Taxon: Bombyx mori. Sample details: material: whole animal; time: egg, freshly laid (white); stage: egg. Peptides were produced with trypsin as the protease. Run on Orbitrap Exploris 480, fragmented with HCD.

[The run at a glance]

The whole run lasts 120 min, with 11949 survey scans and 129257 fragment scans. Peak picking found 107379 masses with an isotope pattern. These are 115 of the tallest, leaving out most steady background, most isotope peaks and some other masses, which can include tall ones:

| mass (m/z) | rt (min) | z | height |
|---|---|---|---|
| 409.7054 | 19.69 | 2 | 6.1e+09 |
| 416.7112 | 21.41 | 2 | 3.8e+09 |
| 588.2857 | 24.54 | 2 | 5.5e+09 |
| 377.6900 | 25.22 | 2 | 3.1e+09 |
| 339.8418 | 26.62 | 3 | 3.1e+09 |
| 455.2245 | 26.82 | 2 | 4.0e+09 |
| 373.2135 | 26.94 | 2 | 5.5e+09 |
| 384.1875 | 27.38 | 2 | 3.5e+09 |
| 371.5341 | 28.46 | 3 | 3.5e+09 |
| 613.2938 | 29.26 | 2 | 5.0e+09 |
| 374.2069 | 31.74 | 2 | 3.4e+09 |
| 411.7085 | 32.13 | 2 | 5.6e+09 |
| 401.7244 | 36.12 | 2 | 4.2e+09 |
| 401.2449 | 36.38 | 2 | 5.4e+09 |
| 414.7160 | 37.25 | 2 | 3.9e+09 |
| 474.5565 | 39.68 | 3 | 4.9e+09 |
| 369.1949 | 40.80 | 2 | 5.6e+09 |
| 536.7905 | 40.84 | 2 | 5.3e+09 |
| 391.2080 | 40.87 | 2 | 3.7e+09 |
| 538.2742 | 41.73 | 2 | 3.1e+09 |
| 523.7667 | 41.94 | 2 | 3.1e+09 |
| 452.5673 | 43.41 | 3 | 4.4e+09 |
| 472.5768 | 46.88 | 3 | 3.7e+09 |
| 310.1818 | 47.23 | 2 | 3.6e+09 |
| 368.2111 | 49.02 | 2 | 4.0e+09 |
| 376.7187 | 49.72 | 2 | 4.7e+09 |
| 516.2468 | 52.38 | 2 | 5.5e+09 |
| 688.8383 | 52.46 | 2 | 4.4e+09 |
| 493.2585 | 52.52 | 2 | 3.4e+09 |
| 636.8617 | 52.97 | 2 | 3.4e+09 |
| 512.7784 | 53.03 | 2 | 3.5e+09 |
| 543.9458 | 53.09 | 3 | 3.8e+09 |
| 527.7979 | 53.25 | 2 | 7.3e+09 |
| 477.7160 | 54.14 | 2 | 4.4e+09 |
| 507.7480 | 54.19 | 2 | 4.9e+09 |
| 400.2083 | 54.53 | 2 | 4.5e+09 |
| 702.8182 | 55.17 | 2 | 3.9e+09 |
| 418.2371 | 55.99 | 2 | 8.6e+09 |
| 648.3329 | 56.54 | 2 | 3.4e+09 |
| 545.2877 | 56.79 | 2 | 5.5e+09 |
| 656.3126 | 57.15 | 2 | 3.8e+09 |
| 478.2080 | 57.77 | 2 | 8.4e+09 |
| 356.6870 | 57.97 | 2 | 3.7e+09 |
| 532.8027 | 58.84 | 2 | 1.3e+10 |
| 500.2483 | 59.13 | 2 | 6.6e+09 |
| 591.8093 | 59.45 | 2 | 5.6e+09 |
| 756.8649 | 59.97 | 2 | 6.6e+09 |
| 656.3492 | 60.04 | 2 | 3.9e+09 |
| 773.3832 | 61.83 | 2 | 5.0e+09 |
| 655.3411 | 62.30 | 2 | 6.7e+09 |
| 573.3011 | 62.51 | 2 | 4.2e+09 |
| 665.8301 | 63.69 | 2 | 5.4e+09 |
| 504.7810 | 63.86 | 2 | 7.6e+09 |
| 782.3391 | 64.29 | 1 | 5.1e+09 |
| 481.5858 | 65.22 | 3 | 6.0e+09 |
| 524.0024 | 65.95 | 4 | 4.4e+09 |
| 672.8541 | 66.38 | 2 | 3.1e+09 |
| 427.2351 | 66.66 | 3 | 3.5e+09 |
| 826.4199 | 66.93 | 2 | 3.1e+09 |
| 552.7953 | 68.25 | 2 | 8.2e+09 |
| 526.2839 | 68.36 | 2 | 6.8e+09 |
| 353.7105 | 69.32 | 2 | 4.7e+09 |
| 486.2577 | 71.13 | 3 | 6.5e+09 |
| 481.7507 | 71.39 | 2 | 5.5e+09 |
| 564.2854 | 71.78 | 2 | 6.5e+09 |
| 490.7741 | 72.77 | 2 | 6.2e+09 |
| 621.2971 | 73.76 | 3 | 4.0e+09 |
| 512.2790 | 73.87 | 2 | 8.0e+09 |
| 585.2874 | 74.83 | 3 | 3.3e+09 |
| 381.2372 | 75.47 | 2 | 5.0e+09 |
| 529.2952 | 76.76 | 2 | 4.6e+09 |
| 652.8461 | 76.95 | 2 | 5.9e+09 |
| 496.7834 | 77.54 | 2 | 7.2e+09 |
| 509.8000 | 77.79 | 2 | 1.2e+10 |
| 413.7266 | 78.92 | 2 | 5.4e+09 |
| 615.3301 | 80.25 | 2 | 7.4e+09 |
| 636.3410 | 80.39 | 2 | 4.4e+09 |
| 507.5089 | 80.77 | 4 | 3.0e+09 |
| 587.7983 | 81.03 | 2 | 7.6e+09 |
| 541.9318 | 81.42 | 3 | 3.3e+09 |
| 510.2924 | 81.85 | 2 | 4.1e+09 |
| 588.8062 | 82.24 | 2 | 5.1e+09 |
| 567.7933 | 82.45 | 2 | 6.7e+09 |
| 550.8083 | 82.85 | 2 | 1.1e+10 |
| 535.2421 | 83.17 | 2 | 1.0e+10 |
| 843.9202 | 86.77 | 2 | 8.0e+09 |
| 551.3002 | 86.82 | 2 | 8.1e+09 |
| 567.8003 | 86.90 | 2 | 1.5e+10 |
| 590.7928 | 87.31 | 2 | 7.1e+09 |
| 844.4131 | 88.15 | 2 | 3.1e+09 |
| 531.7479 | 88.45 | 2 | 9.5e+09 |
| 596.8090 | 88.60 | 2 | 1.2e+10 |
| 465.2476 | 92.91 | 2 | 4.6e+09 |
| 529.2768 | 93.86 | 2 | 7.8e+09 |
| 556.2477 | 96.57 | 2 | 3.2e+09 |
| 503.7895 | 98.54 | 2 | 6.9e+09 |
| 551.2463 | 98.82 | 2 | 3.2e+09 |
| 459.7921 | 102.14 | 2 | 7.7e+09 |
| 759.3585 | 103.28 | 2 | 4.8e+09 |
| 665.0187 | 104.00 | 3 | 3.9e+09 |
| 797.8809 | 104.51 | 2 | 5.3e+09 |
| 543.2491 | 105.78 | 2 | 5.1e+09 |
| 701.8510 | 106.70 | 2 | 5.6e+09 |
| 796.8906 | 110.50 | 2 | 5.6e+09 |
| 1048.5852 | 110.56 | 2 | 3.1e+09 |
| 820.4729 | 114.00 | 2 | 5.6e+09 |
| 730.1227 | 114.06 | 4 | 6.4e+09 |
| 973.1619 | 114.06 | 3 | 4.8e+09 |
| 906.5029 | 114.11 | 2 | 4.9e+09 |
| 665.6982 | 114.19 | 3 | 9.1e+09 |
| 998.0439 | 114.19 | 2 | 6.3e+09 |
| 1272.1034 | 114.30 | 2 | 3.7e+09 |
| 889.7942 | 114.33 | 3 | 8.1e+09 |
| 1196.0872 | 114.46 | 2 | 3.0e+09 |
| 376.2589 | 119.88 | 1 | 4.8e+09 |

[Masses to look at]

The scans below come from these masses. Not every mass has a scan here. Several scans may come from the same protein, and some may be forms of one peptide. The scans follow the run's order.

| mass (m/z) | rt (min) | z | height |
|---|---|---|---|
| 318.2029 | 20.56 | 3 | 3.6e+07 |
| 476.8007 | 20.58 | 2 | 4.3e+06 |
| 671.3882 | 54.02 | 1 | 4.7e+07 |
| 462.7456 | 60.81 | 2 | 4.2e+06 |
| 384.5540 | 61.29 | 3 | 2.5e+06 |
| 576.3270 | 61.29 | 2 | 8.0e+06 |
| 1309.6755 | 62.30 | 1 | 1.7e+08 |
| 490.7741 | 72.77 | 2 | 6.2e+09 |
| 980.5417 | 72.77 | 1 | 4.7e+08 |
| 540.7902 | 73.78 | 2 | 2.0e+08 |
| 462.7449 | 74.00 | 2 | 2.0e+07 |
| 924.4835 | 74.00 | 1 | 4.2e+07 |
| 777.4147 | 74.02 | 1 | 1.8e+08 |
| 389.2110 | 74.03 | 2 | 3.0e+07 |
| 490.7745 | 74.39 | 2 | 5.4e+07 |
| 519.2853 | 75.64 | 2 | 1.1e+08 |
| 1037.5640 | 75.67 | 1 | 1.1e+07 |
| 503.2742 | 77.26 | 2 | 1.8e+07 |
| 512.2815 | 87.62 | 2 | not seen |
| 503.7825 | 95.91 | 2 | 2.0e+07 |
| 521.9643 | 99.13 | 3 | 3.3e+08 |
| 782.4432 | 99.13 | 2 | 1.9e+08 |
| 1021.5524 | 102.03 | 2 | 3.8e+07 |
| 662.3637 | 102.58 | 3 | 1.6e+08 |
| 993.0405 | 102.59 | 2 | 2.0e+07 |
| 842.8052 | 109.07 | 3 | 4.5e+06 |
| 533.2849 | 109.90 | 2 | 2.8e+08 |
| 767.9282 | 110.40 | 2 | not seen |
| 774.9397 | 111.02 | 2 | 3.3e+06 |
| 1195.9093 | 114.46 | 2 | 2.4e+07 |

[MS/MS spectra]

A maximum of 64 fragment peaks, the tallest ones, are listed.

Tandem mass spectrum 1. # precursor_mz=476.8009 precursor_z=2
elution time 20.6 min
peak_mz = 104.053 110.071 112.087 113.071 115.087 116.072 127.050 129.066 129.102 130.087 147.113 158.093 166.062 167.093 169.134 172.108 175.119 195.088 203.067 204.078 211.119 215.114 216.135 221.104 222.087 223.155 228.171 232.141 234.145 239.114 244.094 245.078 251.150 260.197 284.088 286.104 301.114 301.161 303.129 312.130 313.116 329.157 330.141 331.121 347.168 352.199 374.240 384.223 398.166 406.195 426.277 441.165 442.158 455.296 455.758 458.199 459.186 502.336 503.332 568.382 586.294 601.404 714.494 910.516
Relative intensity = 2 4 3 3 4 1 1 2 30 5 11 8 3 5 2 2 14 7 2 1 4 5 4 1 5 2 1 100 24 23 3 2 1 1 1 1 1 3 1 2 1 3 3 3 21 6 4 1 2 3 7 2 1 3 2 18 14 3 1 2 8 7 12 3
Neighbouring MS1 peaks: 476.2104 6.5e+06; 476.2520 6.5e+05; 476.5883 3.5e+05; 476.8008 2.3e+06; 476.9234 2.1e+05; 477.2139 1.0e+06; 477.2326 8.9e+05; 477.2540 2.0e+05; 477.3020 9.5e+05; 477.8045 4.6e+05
Ions assigned: 147.11 [y1 +K]; 260.20 [y2 +L]; 374.24 [y3 +N]; 502.34 [y4 +K]; 601.40 [y5 +V]; 714.49 [y6 +I]; 426.28 [y7^2 +H]; 239.11 [b2 +TH]; 352.20 [b3 +I]; 129.10 [y1-H2O]; 130.09 [y1-NH3]; 221.10 [b2-H2O]; 211.12 [a2]; 455.30 [internal IVKN]; 110.07 [immonium H]
Candidate peptides:
  THIVKNLK	confident, 99%
Source protein: Vitellogenin (VG, Q27309)

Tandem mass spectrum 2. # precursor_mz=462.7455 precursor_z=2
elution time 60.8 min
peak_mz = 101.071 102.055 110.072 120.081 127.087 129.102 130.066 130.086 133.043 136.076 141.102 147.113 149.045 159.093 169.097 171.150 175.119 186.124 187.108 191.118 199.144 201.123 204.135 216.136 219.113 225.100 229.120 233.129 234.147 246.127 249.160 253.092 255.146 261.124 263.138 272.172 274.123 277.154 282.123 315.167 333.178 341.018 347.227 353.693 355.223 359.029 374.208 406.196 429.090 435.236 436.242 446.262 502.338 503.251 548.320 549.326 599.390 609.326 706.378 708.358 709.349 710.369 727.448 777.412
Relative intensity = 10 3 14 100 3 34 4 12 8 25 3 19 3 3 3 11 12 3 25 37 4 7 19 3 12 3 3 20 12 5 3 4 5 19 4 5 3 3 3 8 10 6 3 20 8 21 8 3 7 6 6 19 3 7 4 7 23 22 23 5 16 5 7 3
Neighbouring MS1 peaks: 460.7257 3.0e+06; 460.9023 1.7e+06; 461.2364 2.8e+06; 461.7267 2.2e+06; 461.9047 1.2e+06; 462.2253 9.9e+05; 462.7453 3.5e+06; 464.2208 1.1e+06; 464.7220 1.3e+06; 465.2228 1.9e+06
Ions assigned: 147.11 [y1 +K]; 204.14 [y2 +G]; 333.18 [y3 +E]; 446.26 [y4 +L]; 609.33 [y5 +Y]; 706.38 [y6 +P]; 353.69 [y6^2]; 777.41 [y7 +A]; 219.11 [b2 +FA]; 129.10 [y1-H2O]; 130.09 [y1-NH3]; 186.12 [y2-H2O]; 187.11 [y2-NH3]; 315.17 [y3-H2O]; 191.12 [a2]; 141.10 [internal AP-CO]; 169.10 [internal AP]; 233.13 [internal PY-CO]; 249.16 [internal YL-CO]; 261.12 [internal PY]; 277.15 [internal YL]; 374.21 [internal PYL]; 406.20 [internal YLE]; 503.25 [internal PYLE]; 102.06 [immonium E]; 120.08 [immonium F]; 136.08 [immonium Y]
Candidate peptides:
  FAPYLEGK	confident, 99%
Source protein: Vitellogenin (VG, Q27309)

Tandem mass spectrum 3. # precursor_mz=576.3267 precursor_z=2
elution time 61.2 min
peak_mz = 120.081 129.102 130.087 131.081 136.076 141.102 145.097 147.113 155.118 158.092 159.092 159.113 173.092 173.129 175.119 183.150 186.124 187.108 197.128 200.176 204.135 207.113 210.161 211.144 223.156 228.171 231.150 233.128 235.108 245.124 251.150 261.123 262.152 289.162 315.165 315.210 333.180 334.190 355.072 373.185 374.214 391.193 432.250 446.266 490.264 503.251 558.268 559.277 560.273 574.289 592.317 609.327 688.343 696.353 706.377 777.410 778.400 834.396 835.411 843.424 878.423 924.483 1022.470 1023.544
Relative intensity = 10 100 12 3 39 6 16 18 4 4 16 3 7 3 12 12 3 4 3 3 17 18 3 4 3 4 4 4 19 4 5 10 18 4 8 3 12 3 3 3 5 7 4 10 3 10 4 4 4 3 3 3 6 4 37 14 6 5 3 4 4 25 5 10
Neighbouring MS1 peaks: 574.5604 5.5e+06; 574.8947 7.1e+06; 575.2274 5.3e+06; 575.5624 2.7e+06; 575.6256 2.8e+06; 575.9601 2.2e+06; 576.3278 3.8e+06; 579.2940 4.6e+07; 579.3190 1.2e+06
Relative to scan 2, the neutral mass is about 227.16 Da heavier. Recurring here: that scan's y1, y2, y3, y4, y5, y6 and y7.
Ions assigned: 147.11 [y1 +K]; 204.14 [y2 +G]; 333.18 [y3 +E]; 446.27 [y4 +L]; 609.33 [y5 +Y]; 706.38 [y6 +P]; 777.41 [y7 +A]; 924.48 [y8 +F]; 1023.54 [y9 +V]; 228.17 [b2 +KV]; 129.10 [y1-H2O]; 130.09 [y1-NH3]; 186.12 [y2-H2O]; 187.11 [y2-NH3]; 315.17 [y3-H2O]; 210.16 [b2-H2O]; 211.14 [b2-NH3]; 200.18 [a2]; 503.25 [internal PYLE]; 560.27 [internal PYLEG]; 120.08 [immonium F]; 136.08 [immonium Y]
Candidate peptides:
  KVFAPYLEGK	confident, 99%
Source protein: Vitellogenin (VG, Q27309)

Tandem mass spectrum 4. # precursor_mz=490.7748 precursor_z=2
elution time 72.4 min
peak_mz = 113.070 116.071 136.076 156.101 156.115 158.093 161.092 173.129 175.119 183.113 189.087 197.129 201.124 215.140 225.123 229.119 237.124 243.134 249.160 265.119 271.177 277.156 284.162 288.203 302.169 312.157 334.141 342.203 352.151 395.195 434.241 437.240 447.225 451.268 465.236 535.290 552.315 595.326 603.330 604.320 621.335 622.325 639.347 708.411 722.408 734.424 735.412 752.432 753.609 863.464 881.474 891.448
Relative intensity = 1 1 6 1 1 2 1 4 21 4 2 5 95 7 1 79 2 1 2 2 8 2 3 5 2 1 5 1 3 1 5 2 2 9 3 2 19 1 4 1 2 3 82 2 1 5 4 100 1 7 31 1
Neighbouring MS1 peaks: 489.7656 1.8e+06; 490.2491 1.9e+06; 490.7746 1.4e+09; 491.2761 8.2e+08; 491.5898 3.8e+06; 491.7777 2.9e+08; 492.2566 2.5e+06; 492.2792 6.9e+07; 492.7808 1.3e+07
Ions assigned: 175.12 [y1 +R]; 288.20 [y2 +L]; 451.27 [y3 +Y]; 552.32 [y4 +T]; 639.35 [y5 +S]; 752.43 [y6 +I]; 881.47 [y7 +E]; 229.12 [b2 +VE]; 342.20 [b3 +I]; 158.09 [y1-NH3]; 271.18 [y2-NH3]; 434.24 [y3-NH3]; 535.29 [y4-NH3]; 621.34 [y5-H2O]; 622.33 [y5-NH3]; 734.42 [y6-H2O]; 735.41 [y6-NH3]; 863.46 [y7-H2O]; 201.12 [a2]; 161.09 [internal ST-CO]; 189.09 [internal ST]; 215.14 [internal EI-CO]; 225.12 [internal EI-H2O]; 237.12 [internal TY-CO]; 243.13 [internal EI]; 249.16 [internal YL-CO]; 265.12 [internal TY]; 277.16 [internal YL]; 334.14 [internal STY-H2O]; 352.15 [internal STY]; 465.24 [internal ISTY]; 136.08 [immonium Y]
Candidate peptides:
  VEISTYLR	confident, 99%
Source protein: Vitellogenin (VG, Q27309)

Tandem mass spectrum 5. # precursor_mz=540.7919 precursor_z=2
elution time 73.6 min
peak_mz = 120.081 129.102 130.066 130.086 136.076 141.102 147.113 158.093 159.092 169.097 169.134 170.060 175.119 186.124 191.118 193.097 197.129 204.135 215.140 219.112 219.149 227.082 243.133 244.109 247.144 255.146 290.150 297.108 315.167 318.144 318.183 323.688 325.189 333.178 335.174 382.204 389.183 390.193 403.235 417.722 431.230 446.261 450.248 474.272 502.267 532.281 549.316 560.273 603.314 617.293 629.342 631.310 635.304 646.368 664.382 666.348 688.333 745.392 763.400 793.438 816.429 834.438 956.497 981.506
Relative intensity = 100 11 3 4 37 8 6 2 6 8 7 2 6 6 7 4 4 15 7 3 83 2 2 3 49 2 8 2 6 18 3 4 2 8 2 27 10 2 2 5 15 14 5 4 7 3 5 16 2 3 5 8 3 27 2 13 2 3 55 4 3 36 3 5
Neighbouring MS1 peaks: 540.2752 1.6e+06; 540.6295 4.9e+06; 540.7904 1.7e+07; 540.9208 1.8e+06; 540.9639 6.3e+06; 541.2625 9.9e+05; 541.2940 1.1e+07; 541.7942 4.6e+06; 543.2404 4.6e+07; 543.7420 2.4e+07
Ions assigned: no ion series assigned
Candidate peptides: no reliable match

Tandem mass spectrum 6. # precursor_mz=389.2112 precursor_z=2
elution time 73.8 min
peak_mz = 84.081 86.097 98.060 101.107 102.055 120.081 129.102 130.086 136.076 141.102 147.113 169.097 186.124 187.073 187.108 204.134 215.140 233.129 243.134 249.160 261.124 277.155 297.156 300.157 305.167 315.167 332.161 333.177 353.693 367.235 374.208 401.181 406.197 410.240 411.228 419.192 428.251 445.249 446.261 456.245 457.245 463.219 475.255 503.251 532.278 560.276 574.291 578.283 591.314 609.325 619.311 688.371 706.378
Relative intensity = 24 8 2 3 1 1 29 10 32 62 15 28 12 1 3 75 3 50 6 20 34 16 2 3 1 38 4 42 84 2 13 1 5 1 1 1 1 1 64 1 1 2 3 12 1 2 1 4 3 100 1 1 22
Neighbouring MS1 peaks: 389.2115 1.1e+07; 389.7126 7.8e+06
Against scan 2, this peptide measures about 147.07 Da lighter. The peaks in common include scan 2's y1, y2, y3, y4, y5, y6 and y6^2.
Ions assigned: 147.11 [y1 +K]; 204.13 [y2 +G]; 333.18 [y3 +E]; 446.26 [y4 +L]; 609.33 [y5 +Y]; 305.17 [y5^2]; 706.38 [y6 +P]; 353.69 [y6^2]; 169.10 [b2 +AP]; 332.16 [b3 +Y]; 445.25 [b4 +L]; 574.29 [b5 +E]; 129.10 [y1-H2O]; 130.09 [y1-NH3]; 186.12 [y2-H2O]; 187.11 [y2-NH3]; 315.17 [y3-H2O]; 428.25 [y4-H2O]; 591.31 [y5-H2O]; 688.37 [y6-H2O]; 141.10 [a2]; 187.07 [internal EG]; 215.14 [internal LE-CO]; 233.13 [internal PY-CO]; 243.13 [internal LE]; 249.16 [internal YL-CO]; 261.12 [internal PY]; 277.16 [internal YL]; 300.16 [internal LEG]; 374.21 [internal PYL]; 406.20 [internal YLE]; 463.22 [internal YLEG]; 503.25 [internal PYLE]; 560.28 [internal PYLEG]; 84.08 [immonium K-NH3]; 86.10 [immonium L/I]; 101.11 [immonium K]; 102.06 [immonium E]; 136.08 [immonium Y]
Candidate peptides:
  APYLEGK	confident, 99%
Source protein: Vitellogenin (VG, Q27309)

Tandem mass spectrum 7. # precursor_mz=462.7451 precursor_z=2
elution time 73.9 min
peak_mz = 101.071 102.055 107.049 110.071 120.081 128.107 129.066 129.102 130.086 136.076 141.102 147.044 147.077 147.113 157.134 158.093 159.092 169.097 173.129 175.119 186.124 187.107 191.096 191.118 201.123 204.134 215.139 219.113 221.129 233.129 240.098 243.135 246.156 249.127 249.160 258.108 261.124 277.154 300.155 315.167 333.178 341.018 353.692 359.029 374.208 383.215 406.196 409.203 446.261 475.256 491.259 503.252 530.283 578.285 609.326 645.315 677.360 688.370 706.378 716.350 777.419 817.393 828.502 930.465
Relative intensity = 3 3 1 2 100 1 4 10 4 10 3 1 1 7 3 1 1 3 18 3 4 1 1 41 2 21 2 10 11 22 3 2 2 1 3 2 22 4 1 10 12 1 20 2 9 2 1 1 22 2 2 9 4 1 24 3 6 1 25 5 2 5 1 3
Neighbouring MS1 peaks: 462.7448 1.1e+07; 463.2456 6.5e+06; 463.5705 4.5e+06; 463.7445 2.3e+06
The same precursor as scan 2, but 13 min later. Shared peaks include scan 2's y1, y2, y3, y4, y5, y6, y6^2 and y7.
Ions assigned: 147.11 [y1 +K]; 204.13 [y2 +G]; 333.18 [y3 +E]; 446.26 [y4 +L]; 609.33 [y5 +Y]; 706.38 [y6 +P]; 353.69 [y6^2]; 777.42 [y7 +A]; 219.11 [b2 +FA]; 129.10 [y1-H2O]; 130.09 [y1-NH3]; 186.12 [y2-H2O]; 187.11 [y2-NH3]; 315.17 [y3-H2O]; 688.37 [y6-H2O]; 191.12 [a2]; 141.10 [internal AP-CO]; 169.10 [internal AP]; 215.14 [internal LE-CO]; 233.13 [internal PY-CO]; 243.14 [internal LE]; 249.16 [internal YL-CO]; 261.12 [internal PY]; 277.15 [internal YL]; 300.16 [internal LEG]; 374.21 [internal PYL]; 406.20 [internal YLE]; 503.25 [internal PYLE]; 102.06 [immonium E]; 120.08 [immonium F]; 136.08 [immonium Y]
Candidate peptides:
  FAPYLEGK	confident, 99%
Source protein: Vitellogenin (VG, Q27309)

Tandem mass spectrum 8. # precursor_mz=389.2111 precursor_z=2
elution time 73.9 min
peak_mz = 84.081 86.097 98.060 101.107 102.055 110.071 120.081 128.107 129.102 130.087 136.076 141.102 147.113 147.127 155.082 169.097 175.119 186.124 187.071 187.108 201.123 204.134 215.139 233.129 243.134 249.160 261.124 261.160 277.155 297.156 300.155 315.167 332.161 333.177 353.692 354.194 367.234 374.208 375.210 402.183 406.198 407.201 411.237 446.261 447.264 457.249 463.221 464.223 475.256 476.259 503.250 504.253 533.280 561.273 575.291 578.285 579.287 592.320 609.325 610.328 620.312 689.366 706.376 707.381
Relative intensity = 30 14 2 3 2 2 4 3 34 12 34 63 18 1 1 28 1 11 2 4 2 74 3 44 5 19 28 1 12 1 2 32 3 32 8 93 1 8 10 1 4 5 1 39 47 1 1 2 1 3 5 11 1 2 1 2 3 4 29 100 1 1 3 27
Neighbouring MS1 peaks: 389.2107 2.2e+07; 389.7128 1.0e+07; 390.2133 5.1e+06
The same precursor as scan 6 and at about the same time. Recurring here: scan 6's b3, y1, y2, y3, y4, y5, y6 and y6^2.
Ions assigned: 147.11 [y1 +K]; 204.13 [y2 +G]; 333.18 [y3 +E]; 446.26 [y4 +L]; 609.33 [y5 +Y]; 706.38 [y6 +P]; 353.69 [y6^2]; 169.10 [b2 +AP]; 332.16 [b3 +Y]; 129.10 [y1-H2O]; 130.09 [y1-NH3]; 186.12 [y2-H2O]; 187.11 [y2-NH3]; 315.17 [y3-H2O]; 141.10 [a2]; 187.07 [internal EG]; 215.14 [internal LE-CO]; 233.13 [internal PY-CO]; 243.13 [internal LE]; 249.16 [internal YL-CO]; 261.12 [internal PY]; 277.16 [internal YL]; 300.16 [internal LEG]; 374.21 [internal PYL]; 406.20 [internal YLE]; 463.22 [internal YLEG]; 503.25 [internal PYLE]; 84.08 [immonium K-NH3]; 86.10 [immonium L/I]; 101.11 [immonium K]; 102.06 [immonium E]; 136.08 [immonium Y]
Candidate peptides:
  APYLEGK	confident, 99%
Source protein: Vitellogenin (VG, Q27309)

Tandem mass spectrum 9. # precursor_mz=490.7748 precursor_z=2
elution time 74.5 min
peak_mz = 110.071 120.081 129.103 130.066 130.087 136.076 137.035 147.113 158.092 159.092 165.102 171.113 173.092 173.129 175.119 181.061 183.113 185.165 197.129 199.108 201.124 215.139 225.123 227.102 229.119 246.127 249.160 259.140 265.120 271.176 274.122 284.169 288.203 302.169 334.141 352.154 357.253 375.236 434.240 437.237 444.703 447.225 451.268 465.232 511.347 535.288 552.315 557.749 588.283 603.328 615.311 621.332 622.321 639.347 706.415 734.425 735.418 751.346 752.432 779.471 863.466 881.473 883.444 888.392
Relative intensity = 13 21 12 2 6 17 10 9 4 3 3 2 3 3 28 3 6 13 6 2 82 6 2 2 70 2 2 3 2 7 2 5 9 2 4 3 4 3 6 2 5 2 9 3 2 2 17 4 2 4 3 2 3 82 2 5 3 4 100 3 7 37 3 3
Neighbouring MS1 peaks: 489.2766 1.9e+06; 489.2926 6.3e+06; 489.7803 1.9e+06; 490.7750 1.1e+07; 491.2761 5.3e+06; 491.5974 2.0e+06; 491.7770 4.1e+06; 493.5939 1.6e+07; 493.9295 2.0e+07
Same precursor as scan 4, but 2 min later. Recurring here: scan 4's b2, y1, y2, y3, y4, y5, y6 and y7.
Ions assigned: 175.12 [y1 +R]; 288.20 [y2 +L]; 451.27 [y3 +Y]; 552.32 [y4 +T]; 639.35 [y5 +S]; 752.43 [y6 +I]; 881.47 [y7 +E]; 229.12 [b2 +VE]; 158.09 [y1-NH3]; 271.18 [y2-NH3]; 434.24 [y3-NH3]; 535.29 [y4-NH3]; 621.33 [y5-H2O]; 622.32 [y5-NH3]; 734.43 [y6-H2O]; 863.47 [y7-H2O]; 201.12 [a2]; 265.12 [internal TY]; 302.17 [internal IST]; 334.14 [internal STY-H2O]; 352.15 [internal STY]; 465.23 [internal ISTY]; 136.08 [immonium Y]
Candidate peptides:
  VEISTYLR	confident, 99%
Source protein: Vitellogenin (VG, Q27309)

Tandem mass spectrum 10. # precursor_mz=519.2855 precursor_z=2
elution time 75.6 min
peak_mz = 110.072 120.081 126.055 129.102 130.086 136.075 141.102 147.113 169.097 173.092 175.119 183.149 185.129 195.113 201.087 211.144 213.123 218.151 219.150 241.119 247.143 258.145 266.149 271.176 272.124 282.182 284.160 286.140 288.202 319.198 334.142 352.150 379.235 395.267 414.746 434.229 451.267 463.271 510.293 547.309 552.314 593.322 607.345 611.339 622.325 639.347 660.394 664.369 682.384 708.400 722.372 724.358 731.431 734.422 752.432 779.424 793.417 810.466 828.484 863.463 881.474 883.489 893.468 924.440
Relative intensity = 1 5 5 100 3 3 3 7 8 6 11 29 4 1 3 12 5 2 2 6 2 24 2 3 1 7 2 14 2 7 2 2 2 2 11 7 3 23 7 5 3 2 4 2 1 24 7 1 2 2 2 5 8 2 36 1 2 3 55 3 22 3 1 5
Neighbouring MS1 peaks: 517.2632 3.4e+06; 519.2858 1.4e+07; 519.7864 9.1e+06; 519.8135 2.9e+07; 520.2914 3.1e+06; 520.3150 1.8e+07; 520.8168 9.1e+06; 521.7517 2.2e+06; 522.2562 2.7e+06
Against scan 4, the neutral mass is about 57.02 Da heavier. The peaks in common include scan 4's y1, y2, y3, y4, y5, y6 and y7. Moved by the same mass: that scan's b2 to 286.14.
Ions assigned: 175.12 [y1 +R]; 288.20 [y2 +L]; 451.27 [y3 +Y]; 552.31 [y4 +T]; 639.35 [y5 +S]; 752.43 [y6 +I]; 881.47 [y7 +E]; 286.14 [b2 +[Carbamidomethyl]-VE]; 271.18 [y2-NH3]; 622.33 [y5-NH3]; 734.42 [y6-H2O]; 129.10 [a1]; 258.15 [a2]; 334.14 [internal STY-H2O]; 352.15 [internal STY]; 136.08 [immonium Y]
Candidate peptides:
  [Carbamidomethyl]-VEISTYLR	fairly confident, 85%
Source protein: Vitellogenin (VG, Q27309)

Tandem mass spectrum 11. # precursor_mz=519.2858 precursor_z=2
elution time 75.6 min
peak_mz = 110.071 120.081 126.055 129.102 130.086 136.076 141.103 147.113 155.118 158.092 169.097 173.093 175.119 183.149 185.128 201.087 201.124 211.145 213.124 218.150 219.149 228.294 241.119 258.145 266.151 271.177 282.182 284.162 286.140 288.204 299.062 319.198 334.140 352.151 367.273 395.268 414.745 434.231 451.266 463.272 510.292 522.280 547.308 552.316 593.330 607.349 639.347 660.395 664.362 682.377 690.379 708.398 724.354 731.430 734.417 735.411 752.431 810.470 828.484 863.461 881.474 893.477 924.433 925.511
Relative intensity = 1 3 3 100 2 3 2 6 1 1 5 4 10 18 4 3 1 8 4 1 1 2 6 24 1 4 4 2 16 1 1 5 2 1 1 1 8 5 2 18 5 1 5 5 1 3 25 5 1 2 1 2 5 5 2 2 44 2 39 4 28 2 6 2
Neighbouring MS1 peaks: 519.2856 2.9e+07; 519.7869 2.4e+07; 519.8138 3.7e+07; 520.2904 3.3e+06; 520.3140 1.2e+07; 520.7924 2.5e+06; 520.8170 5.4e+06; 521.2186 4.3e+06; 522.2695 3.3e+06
Same precursor as scan 10 and at about the same time. Shared peaks include scan 10's b2, y1, y2, y3, y4, y5, y6 and y7.
Ions assigned: 175.12 [y1 +R]; 288.20 [y2 +L]; 451.27 [y3 +Y]; 552.32 [y4 +T]; 639.35 [y5 +S]; 752.43 [y6 +I]; 881.47 [y7 +E]; 286.14 [b2 +[Carbamidomethyl]-VE]; 158.09 [y1-NH3]; 271.18 [y2-NH3]; 734.42 [y6-H2O]; 735.41 [y6-NH3]; 129.10 [a1]; 258.15 [a2]; 201.12 [internal IS]; 334.14 [internal STY-H2O]; 352.15 [internal STY]; 136.08 [immonium Y]
Candidate peptides:
  [Carbamidomethyl]-VEISTYLR	fairly confident, 85%
Source protein: Vitellogenin (VG, Q27309)

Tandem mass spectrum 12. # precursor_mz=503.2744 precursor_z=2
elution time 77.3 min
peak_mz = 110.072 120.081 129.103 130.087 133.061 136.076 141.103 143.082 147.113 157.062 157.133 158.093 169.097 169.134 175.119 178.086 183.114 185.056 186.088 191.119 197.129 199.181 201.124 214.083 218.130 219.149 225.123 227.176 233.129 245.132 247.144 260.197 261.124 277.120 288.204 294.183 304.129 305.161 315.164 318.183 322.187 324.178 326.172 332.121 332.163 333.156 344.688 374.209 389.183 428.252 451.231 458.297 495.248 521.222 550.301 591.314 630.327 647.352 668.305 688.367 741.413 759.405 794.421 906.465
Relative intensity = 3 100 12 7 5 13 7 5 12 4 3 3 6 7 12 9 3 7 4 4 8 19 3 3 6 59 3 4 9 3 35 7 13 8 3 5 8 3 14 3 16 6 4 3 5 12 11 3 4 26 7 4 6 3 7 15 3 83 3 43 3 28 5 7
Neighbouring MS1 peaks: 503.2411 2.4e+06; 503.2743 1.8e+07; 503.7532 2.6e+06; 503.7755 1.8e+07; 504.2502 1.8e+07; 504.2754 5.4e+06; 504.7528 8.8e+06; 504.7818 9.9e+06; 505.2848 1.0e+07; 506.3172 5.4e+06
Ions assigned: 147.11 [y1 +K]; 315.16 [y3 +E[Dehydrated]G]; 428.25 [y4 +L]; 591.31 [y5 +Y]; 688.37 [y6 +P]; 344.69 [y6^2]; 759.41 [y7 +A]; 906.47 [y8 +F]; 247.14 [b2 +VF]; 318.18 [b3 +A]; 129.10 [y1-H2O]; 130.09 [y1-NH3]; 219.15 [a2]; 141.10 [internal AP-CO]; 169.10 [internal AP]; 197.13 [internal LE[Dehydrated]-CO]; 225.12 [internal LE[Dehydrated]]; 233.13 [internal PY-CO]; 261.12 [internal PY]; 332.16 [internal APY]; 374.21 [internal PYL]; 120.08 [immonium F]; 136.08 [immonium Y]
Candidate peptides:
  VFAPYLE[Dehydrated]GK	fairly confident, 85%
Source protein: Vitellogenin (VG, Q27309)

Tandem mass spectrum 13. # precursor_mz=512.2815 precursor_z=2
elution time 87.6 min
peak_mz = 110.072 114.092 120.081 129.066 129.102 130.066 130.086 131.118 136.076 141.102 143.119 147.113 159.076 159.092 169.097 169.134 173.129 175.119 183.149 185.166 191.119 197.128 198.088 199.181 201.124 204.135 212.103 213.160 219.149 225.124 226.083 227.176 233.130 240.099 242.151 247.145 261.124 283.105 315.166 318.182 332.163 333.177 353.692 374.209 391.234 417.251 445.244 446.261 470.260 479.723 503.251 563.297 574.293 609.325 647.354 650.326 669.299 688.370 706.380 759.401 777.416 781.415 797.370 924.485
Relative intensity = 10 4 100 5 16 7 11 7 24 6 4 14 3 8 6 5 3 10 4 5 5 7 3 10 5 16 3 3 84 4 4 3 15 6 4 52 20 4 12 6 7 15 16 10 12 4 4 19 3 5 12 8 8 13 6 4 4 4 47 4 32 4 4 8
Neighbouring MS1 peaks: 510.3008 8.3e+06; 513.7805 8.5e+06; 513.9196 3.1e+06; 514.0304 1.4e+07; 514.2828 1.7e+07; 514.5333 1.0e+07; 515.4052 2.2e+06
Against scan 12, this peptide measures about 18.01 Da heavier. Recurring here: scan 12's b2, b3 and y1. Shifted by that mass, divided by the ion's charge: scan 12's y3 to 333.18, y4 to 446.26, y5 to 609.33, y6 to 706.38, y6^2 to 353.69.
Ions assigned: 147.11 [y1 +K]; 204.14 [y2 +G]; 333.18 [y3 +E]; 446.26 [y4 +L]; 609.33 [y5 +Y]; 706.38 [y6 +P]; 353.69 [y6^2]; 777.42 [y7 +A]; 924.49 [y8 +F]; 247.15 [b2 +VF]; 318.18 [b3 +A]; 129.10 [y1-H2O]; 130.09 [y1-NH3]; 315.17 [y3-H2O]; 688.37 [y6-H2O]; 759.40 [y7-H2O]; 219.15 [a2]; 141.10 [internal AP-CO]; 169.10 [internal AP]; 233.13 [internal PY-CO]; 261.12 [internal PY]; 332.16 [internal APY]; 374.21 [internal PYL]; 445.24 [internal APYL]; 503.25 [internal PYLE]; 120.08 [immonium F]; 136.08 [immonium Y]
Candidate peptides:
  VFAPYLEGK	confident, 99%
Source protein: Vitellogenin (VG, Q27309)

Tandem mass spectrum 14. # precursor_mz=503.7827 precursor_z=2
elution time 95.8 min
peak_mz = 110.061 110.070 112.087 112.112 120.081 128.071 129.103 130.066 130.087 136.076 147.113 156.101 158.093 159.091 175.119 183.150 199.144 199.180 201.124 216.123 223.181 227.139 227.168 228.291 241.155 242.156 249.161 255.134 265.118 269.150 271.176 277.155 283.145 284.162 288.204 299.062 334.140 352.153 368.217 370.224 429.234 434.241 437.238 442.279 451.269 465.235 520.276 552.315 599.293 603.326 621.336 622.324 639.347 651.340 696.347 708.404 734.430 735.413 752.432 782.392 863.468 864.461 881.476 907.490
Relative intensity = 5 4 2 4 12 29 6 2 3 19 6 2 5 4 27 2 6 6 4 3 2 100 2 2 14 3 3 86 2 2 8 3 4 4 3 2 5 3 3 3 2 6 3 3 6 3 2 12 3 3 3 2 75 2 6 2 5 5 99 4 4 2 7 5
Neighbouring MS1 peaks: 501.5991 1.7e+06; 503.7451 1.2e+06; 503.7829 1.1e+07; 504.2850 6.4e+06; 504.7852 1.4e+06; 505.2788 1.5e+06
Against scan 4, the neutral mass is about 26.02 Da heavier. Recurring here: that scan's y1, y2, y3, y4, y5, y6 and y7. Shifted by that mass: that scan's b2 to 255.13, b3 to 368.22.
Ions assigned: 175.12 [y1 +R]; 288.20 [y2 +L]; 451.27 [y3 +Y]; 552.32 [y4 +T]; 639.35 [y5 +S]; 752.43 [y6 +I]; 881.48 [y7 +E]; 255.13 [b2 +[Delta:H(2)C(2)]-VE]; 368.22 [b3 +I]; 158.09 [y1-NH3]; 271.18 [y2-NH3]; 434.24 [y3-NH3]; 621.34 [y5-H2O]; 622.32 [y5-NH3]; 863.47 [y7-H2O]; 437.24 [b4-H2O]; 227.14 [a2]; 201.12 [internal IS]; 249.16 [internal YL-CO]; 265.12 [internal TY]; 277.16 [internal YL]; 334.14 [internal STY-H2O]; 352.15 [internal STY]; 465.24 [internal ISTY]; 112.09 [immonium R-NH3]; 136.08 [immonium Y]
Candidate peptides:
  [Delta:H(2)C(2)]-VEISTYLR	fairly confident, 85%
Source protein: Vitellogenin (VG, Q27309)

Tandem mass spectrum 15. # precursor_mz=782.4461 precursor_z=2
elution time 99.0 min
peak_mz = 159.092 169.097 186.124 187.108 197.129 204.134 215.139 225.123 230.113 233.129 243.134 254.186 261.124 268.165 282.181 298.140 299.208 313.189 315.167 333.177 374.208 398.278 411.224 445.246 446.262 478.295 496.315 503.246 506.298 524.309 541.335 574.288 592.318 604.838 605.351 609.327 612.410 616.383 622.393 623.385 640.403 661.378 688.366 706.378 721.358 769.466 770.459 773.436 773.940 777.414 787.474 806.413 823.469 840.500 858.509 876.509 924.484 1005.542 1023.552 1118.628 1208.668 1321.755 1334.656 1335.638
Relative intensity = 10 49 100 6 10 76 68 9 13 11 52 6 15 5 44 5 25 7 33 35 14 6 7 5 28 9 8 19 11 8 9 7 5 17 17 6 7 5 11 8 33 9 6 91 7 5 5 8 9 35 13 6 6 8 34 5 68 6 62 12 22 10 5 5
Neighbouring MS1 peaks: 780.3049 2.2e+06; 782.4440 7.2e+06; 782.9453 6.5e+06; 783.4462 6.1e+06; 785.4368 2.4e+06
Compared with scan 3, the neutral mass is about 412.24 Da heavier. Shared peaks include scan 3's y2, y3, y4, y5, y6, y7, y8 and y9. Moved by the same mass: scan 3's b2 to 640.40 (b5 here).
Ions assigned: 204.13 [y2 +GK]; 333.18 [y3 +E]; 446.26 [y4 +L]; 609.33 [y5 +Y]; 706.38 [y6 +P]; 777.41 [y7 +A]; 924.48 [y8 +F]; 1023.55 [y9 +V]; 1208.67 [y10 +K[Carbamidomethyl]]; 604.84 [y10^2]; 1321.76 [y11 +L]; 661.38 [y11^2]; 243.13 [b2 +EI]; 541.34 [b4 +LK[Carbamidomethyl]]; 640.40 [b5 +V]; 787.47 [b6 +F]; 858.51 [b7 +A]; 1118.63 [b9 +PY]; 186.12 [y2-H2O]; 187.11 [y2-NH3]; 315.17 [y3-H2O]; 688.37 [y6-H2O]; 1005.54 [y9-H2O]; 225.12 [b2-H2O]; 524.31 [b4-NH3]; 622.39 [b5-H2O]; 769.47 [b6-H2O]; 840.50 [b7-H2O]; 215.14 [a2]; 612.41 [a5]; 773.44 [p-H2O^2]; 169.10 [internal AP]; 233.13 [internal PY-CO]; 261.12 [internal PY]; 299.21 [internal LK[Carbamidomethyl]]; 374.21 [internal PYL]; 398.28 [internal LK[Carbamidomethyl]V]; 445.25 [internal APYL]; 773.94 [p-H2O^2 13C]
Candidate peptides:
  EILK[Carbamidomethyl]VFAPYLEGK	fairly confident, 90%
Source protein: Vitellogenin (VG, Q27309)

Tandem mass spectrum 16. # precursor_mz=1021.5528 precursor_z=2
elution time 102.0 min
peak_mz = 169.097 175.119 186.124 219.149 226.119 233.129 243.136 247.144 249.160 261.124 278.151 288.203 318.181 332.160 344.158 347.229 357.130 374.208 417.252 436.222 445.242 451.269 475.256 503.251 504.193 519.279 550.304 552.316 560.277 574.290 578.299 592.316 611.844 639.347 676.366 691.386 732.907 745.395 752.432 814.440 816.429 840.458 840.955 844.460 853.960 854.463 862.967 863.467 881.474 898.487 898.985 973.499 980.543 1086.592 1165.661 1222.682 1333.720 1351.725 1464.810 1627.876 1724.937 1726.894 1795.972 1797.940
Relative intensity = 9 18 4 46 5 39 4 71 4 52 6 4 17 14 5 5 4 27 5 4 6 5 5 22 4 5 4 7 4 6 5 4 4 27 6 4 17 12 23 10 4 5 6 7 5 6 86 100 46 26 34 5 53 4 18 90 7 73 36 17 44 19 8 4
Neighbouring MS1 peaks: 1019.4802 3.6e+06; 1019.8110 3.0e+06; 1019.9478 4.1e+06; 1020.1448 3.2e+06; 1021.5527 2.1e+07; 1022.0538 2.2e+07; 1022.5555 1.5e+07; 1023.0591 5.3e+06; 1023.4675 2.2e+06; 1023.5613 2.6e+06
Compared with scan 11, the neutral mass is about 1004.53 Da heavier. Shared peaks include that scan's y1, y2, y3, y4, y5, y6 and y7.
Ions assigned: 175.12 [y1 +R]; 288.20 [y2 +L]; 451.27 [y3 +Y]; 552.32 [y4 +T]; 639.35 [y5 +S]; 752.43 [y6 +I]; 881.47 [y7 +E]; 980.54 [y8 +V]; 1165.66 [y9 +K[Carbamidomethyl]]; 1222.68 [y10 +G]; 611.84 [y10^2]; 1351.73 [y11 +E]; 676.37 [y11^2]; 1464.81 [y12 +L]; 732.91 [y12^2]; 1627.88 [y13 +Y]; 814.44 [y13^2]; 1724.94 [y14 +P]; 862.97 [y14^2]; 1795.97 [y15 +A]; 898.49 [y15^2]; 247.14 [b2 +VF]; 318.18 [b3 +A]; 578.30 [b5 +PY]; 691.39 [b6 +L]; 863.47 [y7-H2O]; 1333.72 [y11-H2O]; 853.96 [y14-H2O^2]; 219.15 [a2]; 550.30 [a5]; 169.10 [internal AP]; 233.13 [internal PY-CO]; 243.14 [internal LE]; 261.12 [internal PY]; 332.16 [internal APY]; 374.21 [internal PYL]; 503.25 [internal PYLE]; 560.28 [internal PYLEG]; 745.40 [internal PYLEGK[Carbamidomethyl]]; 854.46 [y14-H2O^2 13C]; 898.99 [y15^2 13C]
Candidate peptides:
  VFAPYLEGK[Carbamidomethyl]VEISTYLR	leaning, 75%
Source protein: Vitellogenin (VG, Q27309), if the peptide is right

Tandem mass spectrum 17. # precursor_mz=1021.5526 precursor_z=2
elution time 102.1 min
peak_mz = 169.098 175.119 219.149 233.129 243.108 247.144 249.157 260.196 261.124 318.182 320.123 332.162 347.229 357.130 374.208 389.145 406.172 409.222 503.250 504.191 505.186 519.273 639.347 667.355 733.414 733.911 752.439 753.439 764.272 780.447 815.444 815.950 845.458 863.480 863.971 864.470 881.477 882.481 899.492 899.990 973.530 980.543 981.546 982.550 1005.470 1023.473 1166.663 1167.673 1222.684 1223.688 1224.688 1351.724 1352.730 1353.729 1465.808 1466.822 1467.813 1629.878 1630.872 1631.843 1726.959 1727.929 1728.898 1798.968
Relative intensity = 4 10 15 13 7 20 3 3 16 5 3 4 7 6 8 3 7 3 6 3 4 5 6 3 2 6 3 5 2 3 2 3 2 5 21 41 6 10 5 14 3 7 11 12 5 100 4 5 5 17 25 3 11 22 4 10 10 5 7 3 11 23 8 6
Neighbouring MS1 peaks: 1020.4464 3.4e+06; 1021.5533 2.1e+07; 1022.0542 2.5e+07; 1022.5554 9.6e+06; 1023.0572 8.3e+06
Ions assigned: 175.12 [y1 +R]; 639.35 [y5]; 752.44 [y6 +I]; 881.48 [y7 +E]; 980.54 [y8 +V]; 1222.68 [y10 +GK[Carbamidomethyl]]; 1351.72 [y11 +E]; 247.14 [b2 +VF]; 318.18 [b3 +A]; 667.36 [y11-H2O^2]; 219.15 [a2]
Candidate peptides:
  VFAPYLEGK[Carbamidomethyl]VEISTYLR	tentative, 40%
Source protein: Vitellogenin (VG, Q27309), if the peptide is right

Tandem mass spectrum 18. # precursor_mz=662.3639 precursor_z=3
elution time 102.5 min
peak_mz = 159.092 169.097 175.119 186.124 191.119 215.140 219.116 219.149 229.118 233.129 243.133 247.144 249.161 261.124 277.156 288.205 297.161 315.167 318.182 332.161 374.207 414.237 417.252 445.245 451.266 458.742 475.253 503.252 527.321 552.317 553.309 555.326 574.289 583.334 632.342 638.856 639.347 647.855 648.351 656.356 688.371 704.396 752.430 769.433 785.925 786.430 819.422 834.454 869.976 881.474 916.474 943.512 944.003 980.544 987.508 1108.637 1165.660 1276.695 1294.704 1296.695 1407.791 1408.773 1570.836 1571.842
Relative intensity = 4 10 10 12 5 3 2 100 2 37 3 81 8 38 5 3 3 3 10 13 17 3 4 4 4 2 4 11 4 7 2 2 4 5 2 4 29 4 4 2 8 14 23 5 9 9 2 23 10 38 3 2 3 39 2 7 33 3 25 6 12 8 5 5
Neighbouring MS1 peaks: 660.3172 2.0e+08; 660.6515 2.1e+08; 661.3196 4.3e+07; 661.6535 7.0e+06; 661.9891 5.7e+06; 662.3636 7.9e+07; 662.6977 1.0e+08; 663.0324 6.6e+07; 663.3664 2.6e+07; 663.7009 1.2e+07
Relative to scan 11, this peptide measures about 947.51 Da heavier. Recurring here: scan 11's y1, y2, y3, y4, y5, y6 and y7.
Ions assigned: 175.12 [y1 +R]; 288.21 [y2 +L]; 451.27 [y3 +Y]; 552.32 [y4 +T]; 639.35 [y5 +S]; 752.43 [y6 +I]; 881.47 [y7 +E]; 980.54 [y8 +V]; 1108.64 [y9 +K]; 1165.66 [y10 +G]; 583.33 [y10^2]; 1294.70 [y11 +E]; 647.86 [y11^2]; 1407.79 [y12 +L]; 704.40 [y12^2]; 1570.84 [y13 +Y]; 785.93 [y13^2]; 834.45 [y14^2 +P]; 869.98 [y15^2 +A]; 943.51 [y16^2 +F]; 247.14 [b2 +VF]; 318.18 [b3 +A]; 1276.70 [y11-H2O]; 638.86 [y11-H2O^2]; 219.15 [a2]; 656.36 [p-H2O^3]; 169.10 [internal AP]; 186.12 [internal GK]; 215.14 [internal LE-CO]; 229.12 [internal VE]; 233.13 [internal PY-CO]; 243.13 [internal LE]; 249.16 [internal YL-CO]; 261.12 [internal PY]; 277.16 [internal YL]; 315.17 [internal EGK]; 332.16 [internal APY]; 374.21 [internal PYL]; 414.24 [internal EGKV]; 445.25 [internal APYL]; 503.25 [internal PYLE]; 688.37 [internal PYLEGK]; 648.35 [y11^2 13C]; 786.43 [y13^2 13C]; 1571.84 [y13 13C]
Candidate peptides:
  VFAPYLEGKVEISTYLR	confident, 99%
Source protein: Vitellogenin (VG, Q27309)

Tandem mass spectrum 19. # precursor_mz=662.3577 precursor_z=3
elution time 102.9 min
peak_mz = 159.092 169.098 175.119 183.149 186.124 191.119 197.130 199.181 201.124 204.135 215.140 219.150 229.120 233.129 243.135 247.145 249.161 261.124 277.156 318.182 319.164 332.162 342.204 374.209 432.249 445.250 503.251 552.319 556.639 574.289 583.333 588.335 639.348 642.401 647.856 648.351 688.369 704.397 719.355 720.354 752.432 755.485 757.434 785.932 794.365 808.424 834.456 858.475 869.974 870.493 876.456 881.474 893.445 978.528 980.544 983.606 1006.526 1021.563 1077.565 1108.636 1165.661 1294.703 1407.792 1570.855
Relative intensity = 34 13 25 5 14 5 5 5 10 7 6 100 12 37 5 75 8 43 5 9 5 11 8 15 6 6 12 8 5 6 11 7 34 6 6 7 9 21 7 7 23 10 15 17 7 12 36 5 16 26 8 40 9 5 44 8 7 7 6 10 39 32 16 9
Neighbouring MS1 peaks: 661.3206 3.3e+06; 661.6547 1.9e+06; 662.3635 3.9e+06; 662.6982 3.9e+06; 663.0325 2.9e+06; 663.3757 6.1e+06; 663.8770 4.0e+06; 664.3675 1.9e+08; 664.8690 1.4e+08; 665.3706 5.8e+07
The same precursor as scan 18 and at about the same time. Shared peaks include scan 18's y11, y11^2, y12, y12^2, y13, y13^2, y14^2 and y15^2.
Ions assigned: 175.12 [y1 +R]; 552.32 [y4 +TYL]; 639.35 [y5 +S]; 752.43 [y6 +I]; 881.47 [y7 +E]; 980.54 [y8 +V]; 1108.64 [y9 +K]; 1165.66 [y10 +G]; 583.33 [y10^2]; 1294.70 [y11 +E]; 647.86 [y11^2]; 1407.79 [y12 +L]; 704.40 [y12^2]; 1570.86 [y13 +Y]; 785.93 [y13^2]; 834.46 [y14^2 +P]; 556.64 [y14^3]; 869.97 [y15^2 +A]; 247.15 [b2 +VF]; 318.18 [b3 +A]; 219.15 [a2]; 169.10 [internal AP]; 186.12 [internal GK]; 201.12 [internal IS]; 215.14 [internal LE-CO]; 229.12 [internal VE]; 233.13 [internal PY-CO]; 243.14 [internal LE]; 249.16 [internal YL-CO]; 261.12 [internal PY]; 277.16 [internal YL]; 332.16 [internal APY]; 342.20 [internal VEI]; 374.21 [internal PYL]; 503.25 [internal PYLE]; 688.37 [internal PYLEGK]
Candidate peptides:
  VFAPYLEGKVEISTYLR	fairly confident, 90%
Source protein: Vitellogenin (VG, Q27309)

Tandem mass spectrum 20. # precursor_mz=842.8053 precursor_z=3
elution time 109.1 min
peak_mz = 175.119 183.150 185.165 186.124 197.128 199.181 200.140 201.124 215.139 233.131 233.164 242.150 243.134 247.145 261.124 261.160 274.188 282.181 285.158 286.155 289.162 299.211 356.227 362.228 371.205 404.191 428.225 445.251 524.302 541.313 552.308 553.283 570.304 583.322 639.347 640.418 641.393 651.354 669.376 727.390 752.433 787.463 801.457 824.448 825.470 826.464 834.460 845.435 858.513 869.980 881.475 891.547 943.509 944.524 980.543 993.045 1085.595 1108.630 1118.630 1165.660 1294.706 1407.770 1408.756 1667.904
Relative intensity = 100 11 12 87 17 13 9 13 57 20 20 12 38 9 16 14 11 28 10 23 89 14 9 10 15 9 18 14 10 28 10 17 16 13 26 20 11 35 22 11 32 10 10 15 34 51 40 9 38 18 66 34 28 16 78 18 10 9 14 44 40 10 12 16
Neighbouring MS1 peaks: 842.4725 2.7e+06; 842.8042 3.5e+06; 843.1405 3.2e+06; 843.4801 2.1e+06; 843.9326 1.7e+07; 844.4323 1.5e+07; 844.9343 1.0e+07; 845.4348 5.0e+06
Ions assigned: 175.12 [y1 +R]; 552.31 [y4 +TYL]; 639.35 [y5 +S]; 752.43 [y6 +I]; 881.48 [y7 +E]; 980.54 [y8 +V]; 1108.63 [y9 +K]; 1165.66 [y10 +G]; 1294.71 [y11 +E]; 1407.77 [y12 +L]; 1667.90 [y14 +PY]; 834.46 [y14^2]; 869.98 [y15^2 +A]; 943.51 [y16^2 +F]; 993.05 [y17^2 +V]; 243.13 [b2 +EI]; 641.39 [b5 +LK[Carboxymethyl]V]; 944.52 [b16^2]; 524.30 [b4-H2O]; 215.14 [a2]; 186.12 [internal GK]; 201.12 [internal IS]; 233.13 [internal PY-CO]; 247.15 [internal VF]; 261.12 [internal PY]
Candidate peptides:
  EILK[Carboxymethyl]VFAPYLEGKVEISTYLR	tentative, 40%
Source protein: Vitellogenin (VG, Q27309), if the peptide is right

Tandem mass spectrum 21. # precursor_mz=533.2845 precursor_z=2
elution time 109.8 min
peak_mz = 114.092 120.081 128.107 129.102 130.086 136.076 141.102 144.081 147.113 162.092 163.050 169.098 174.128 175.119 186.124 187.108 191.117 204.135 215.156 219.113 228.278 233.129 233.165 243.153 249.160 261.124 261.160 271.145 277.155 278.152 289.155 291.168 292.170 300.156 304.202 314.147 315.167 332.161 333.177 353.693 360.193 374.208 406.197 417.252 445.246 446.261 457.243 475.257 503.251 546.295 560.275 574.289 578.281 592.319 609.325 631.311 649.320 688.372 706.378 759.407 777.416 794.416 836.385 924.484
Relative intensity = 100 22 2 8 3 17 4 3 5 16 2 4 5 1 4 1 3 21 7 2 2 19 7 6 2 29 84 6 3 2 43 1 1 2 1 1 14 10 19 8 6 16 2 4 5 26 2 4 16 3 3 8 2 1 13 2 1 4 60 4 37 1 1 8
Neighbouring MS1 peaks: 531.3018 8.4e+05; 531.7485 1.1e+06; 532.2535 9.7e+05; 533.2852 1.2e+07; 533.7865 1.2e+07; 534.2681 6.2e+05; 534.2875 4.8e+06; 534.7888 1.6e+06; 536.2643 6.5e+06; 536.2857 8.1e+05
Against scan 13, the neutral mass is about 42.01 Da heavier. Shared peaks include that scan's y2, y3, y4, y5, y6, y6^2, y7 and y8. Shifted by that mass: scan 13's b2 to 289.16, b3 to 360.19.
Ions assigned: 147.11 [y1 +K]; 204.14 [y2 +G]; 333.18 [y3 +E]; 446.26 [y4 +L]; 609.33 [y5 +Y]; 706.38 [y6 +P]; 353.69 [y6^2]; 777.42 [y7 +A]; 924.48 [y8 +F]; 289.16 [b2 +[Acetyl]-VF]; 360.19 [b3 +A]; 457.24 [b4 +P]; 129.10 [y1-H2O]; 130.09 [y1-NH3]; 186.12 [y2-H2O]; 187.11 [y2-NH3]; 315.17 [y3-H2O]; 688.37 [y6-H2O]; 759.41 [y7-H2O]; 271.15 [b2-H2O]; 114.09 [a1]; 261.16 [a2]; 141.10 [internal AP-CO]; 169.10 [internal AP]; 191.12 [internal FA-CO]; 219.11 [internal FA]; 233.13 [internal PY-CO]; 249.16 [internal YL-CO]; 261.12 [internal PY]; 277.16 [internal YL]; 300.16 [internal LEG]; 332.16 [internal APY]; 374.21 [internal PYL]; 406.20 [internal YLE]; 445.25 [internal APYL]; 503.25 [internal PYLE]; 560.28 [internal PYLEG]; 120.08 [immonium F]; 136.08 [immonium Y]
Candidate peptides:
  [Acetyl]-VFAPYLEGK	fairly confident, 85%
Source protein: Vitellogenin (VG, Q27309)

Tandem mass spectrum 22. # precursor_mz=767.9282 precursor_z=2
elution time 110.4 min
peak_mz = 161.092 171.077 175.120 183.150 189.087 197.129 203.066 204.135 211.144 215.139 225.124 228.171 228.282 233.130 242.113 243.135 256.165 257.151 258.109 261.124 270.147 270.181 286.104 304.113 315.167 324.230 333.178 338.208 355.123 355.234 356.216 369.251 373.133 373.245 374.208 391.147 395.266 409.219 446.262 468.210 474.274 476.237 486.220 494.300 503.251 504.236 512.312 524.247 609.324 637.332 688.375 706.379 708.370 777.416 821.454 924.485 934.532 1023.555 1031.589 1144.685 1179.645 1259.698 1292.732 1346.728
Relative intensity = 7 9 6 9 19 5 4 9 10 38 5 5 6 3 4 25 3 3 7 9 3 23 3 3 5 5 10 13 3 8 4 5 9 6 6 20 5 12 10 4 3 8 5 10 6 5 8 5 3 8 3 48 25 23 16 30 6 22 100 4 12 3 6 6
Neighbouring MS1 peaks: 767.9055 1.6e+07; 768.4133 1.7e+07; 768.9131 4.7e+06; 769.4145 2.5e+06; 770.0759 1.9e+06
Compared with scan 15, this peptide measures about 29.04 Da lighter. Shared peaks include that scan's y2, y3, y4, y5, y6, y7, y8 and y9. Moved by the same mass: scan 15's b4 to 512.31, y10 to 1179.65, y11 to 1292.73.
Ions assigned: 204.14 [y2 +GK]; 333.18 [y3 +E]; 446.26 [y4 +L]; 609.32 [y5 +Y]; 706.38 [y6 +P]; 777.42 [y7 +A]; 924.49 [y8 +F]; 1023.56 [y9 +V]; 1179.65 [y10 +K[Formyl]]; 1292.73 [y11 +L]; 243.14 [b2 +EI]; 356.22 [b3 +L]; 512.31 [b4 +K[Formyl]]; 315.17 [y3-H2O]; 688.38 [y6-H2O]; 225.12 [b2-H2O]; 338.21 [b3-H2O]; 494.30 [b4-H2O]; 215.14 [a2]; 369.25 [internal LK[Formyl]V]; 374.21 [internal PYL]; 474.27 [internal K[Formyl]VFA]; 503.25 [internal PYLE]
Candidate peptides:
  EILK[Formyl]VFAPYLEGK	fairly confident, 90%
Source protein: Vitellogenin (VG, Q27309)

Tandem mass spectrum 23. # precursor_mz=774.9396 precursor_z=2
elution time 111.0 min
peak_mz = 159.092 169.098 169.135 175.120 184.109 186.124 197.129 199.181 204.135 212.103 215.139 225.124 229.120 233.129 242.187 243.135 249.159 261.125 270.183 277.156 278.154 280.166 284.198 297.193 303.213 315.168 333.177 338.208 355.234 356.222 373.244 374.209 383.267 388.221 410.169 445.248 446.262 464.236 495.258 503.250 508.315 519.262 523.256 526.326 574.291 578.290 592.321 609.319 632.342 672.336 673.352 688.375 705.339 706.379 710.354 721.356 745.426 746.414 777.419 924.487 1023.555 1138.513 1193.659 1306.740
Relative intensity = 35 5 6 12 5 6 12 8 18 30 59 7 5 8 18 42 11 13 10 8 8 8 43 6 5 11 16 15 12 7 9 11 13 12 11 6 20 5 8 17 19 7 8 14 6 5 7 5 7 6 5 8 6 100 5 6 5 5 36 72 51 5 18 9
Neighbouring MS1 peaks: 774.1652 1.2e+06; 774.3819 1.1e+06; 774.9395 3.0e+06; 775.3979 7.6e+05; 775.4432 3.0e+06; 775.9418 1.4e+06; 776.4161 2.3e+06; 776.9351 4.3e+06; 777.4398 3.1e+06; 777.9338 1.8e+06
Compared with scan 15, the neutral mass is about 15.01 Da lighter. Recurring here: that scan's b2, y2, y3, y4, y6, y7, y8 and y9. Moved by the same mass: scan 15's b4 to 526.33, y10 to 1193.66, y11 to 1306.74.
Ions assigned: 204.14 [y2 +GK]; 333.18 [y3 +E]; 446.26 [y4 +L]; 706.38 [y6 +PY]; 777.42 [y7 +A]; 924.49 [y8 +F]; 1023.56 [y9 +V]; 1193.66 [y10 +K[Acetyl]]; 1306.74 [y11 +L]; 243.14 [b2 +EI]; 356.22 [b3 +L]; 526.33 [b4 +K[Acetyl]]; 186.12 [y2-H2O]; 315.17 [y3-H2O]; 688.38 [y6-H2O]; 225.12 [b2-H2O]; 338.21 [b3-H2O]; 508.32 [b4-H2O]; 215.14 [a2]; 169.10 [internal AP]; 233.13 [internal PY-CO]; 242.19 [internal K[Acetyl]V-CO]; 249.16 [internal YL-CO]; 261.13 [internal PY]; 270.18 [internal K[Acetyl]V]; 277.16 [internal YL]; 284.20 [internal LK[Acetyl]]; 374.21 [internal PYL]; 383.27 [internal LK[Acetyl]V]; 445.25 [internal APYL]; 503.25 [internal PYLE]
Candidate peptides:
  EILK[Acetyl]VFAPYLEGK	fairly confident, 90%
Source protein: Vitellogenin (VG, Q27309)

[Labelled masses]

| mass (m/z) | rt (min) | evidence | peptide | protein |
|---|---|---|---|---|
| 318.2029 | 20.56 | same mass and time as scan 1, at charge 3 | THIVKNLK | VG |
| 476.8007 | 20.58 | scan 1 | THIVKNLK | VG |
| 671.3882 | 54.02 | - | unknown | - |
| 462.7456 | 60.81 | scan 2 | FAPYLEGK | VG |
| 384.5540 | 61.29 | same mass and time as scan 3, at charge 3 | KVFAPYLEGK | VG |
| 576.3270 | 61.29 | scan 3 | KVFAPYLEGK | VG |
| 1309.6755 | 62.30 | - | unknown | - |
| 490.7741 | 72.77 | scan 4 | VEISTYLR | VG |
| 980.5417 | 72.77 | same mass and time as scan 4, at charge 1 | VEISTYLR | VG |
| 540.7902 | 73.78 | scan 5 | unknown | - |
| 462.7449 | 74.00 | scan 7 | FAPYLEGK | VG |
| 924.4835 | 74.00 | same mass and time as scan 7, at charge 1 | FAPYLEGK | VG |
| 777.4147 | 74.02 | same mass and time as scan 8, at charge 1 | APYLEGK | VG |
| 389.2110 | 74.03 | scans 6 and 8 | APYLEGK | VG |
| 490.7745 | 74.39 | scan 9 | VEISTYLR | VG |
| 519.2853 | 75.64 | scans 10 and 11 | [Carbamidomethyl]-VEISTYLR | VG |
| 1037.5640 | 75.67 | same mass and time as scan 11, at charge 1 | [Carbamidomethyl]-VEISTYLR | VG |
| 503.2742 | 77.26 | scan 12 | VFAPYLE[Dehydrated]GK | VG |
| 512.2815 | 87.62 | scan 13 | VFAPYLEGK | VG |
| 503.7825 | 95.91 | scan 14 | [Delta:H(2)C(2)]-VEISTYLR | VG |
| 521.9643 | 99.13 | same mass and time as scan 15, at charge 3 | EILK[Carbamidomethyl]VFAPYLEGK | VG |
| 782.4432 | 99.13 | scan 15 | EILK[Carbamidomethyl]VFAPYLEGK | VG |
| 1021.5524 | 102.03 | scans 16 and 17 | VFAPYLEGK[Carbamidomethyl]VEISTYLR (uncertain) | VG, if the peptide is right |
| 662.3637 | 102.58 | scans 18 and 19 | VFAPYLEGKVEISTYLR | VG |
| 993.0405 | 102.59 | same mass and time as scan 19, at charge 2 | VFAPYLEGKVEISTYLR | VG |
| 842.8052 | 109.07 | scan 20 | EILK[Carboxymethyl]VFAPYLEGKVEISTYLR (only a guess) | VG, if the peptide is right |
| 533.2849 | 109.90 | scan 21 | [Acetyl]-VFAPYLEGK | VG |
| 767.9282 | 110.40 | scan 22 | EILK[Formyl]VFAPYLEGK | VG |
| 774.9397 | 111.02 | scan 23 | EILK[Acetyl]VFAPYLEGK | VG |
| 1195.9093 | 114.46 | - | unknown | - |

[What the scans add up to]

- Scans 1, 2, 3, 4, 6, 7, 8, 9, 10, 11, 12, 13, 14, 15, 18, 19, 21, 22 and 23: 8 peptides of Vitellogenin (VG, Q27309). These scans cover residues 648-676 of its 1782 residues. Scans 16, 17 and 20 may belong here too.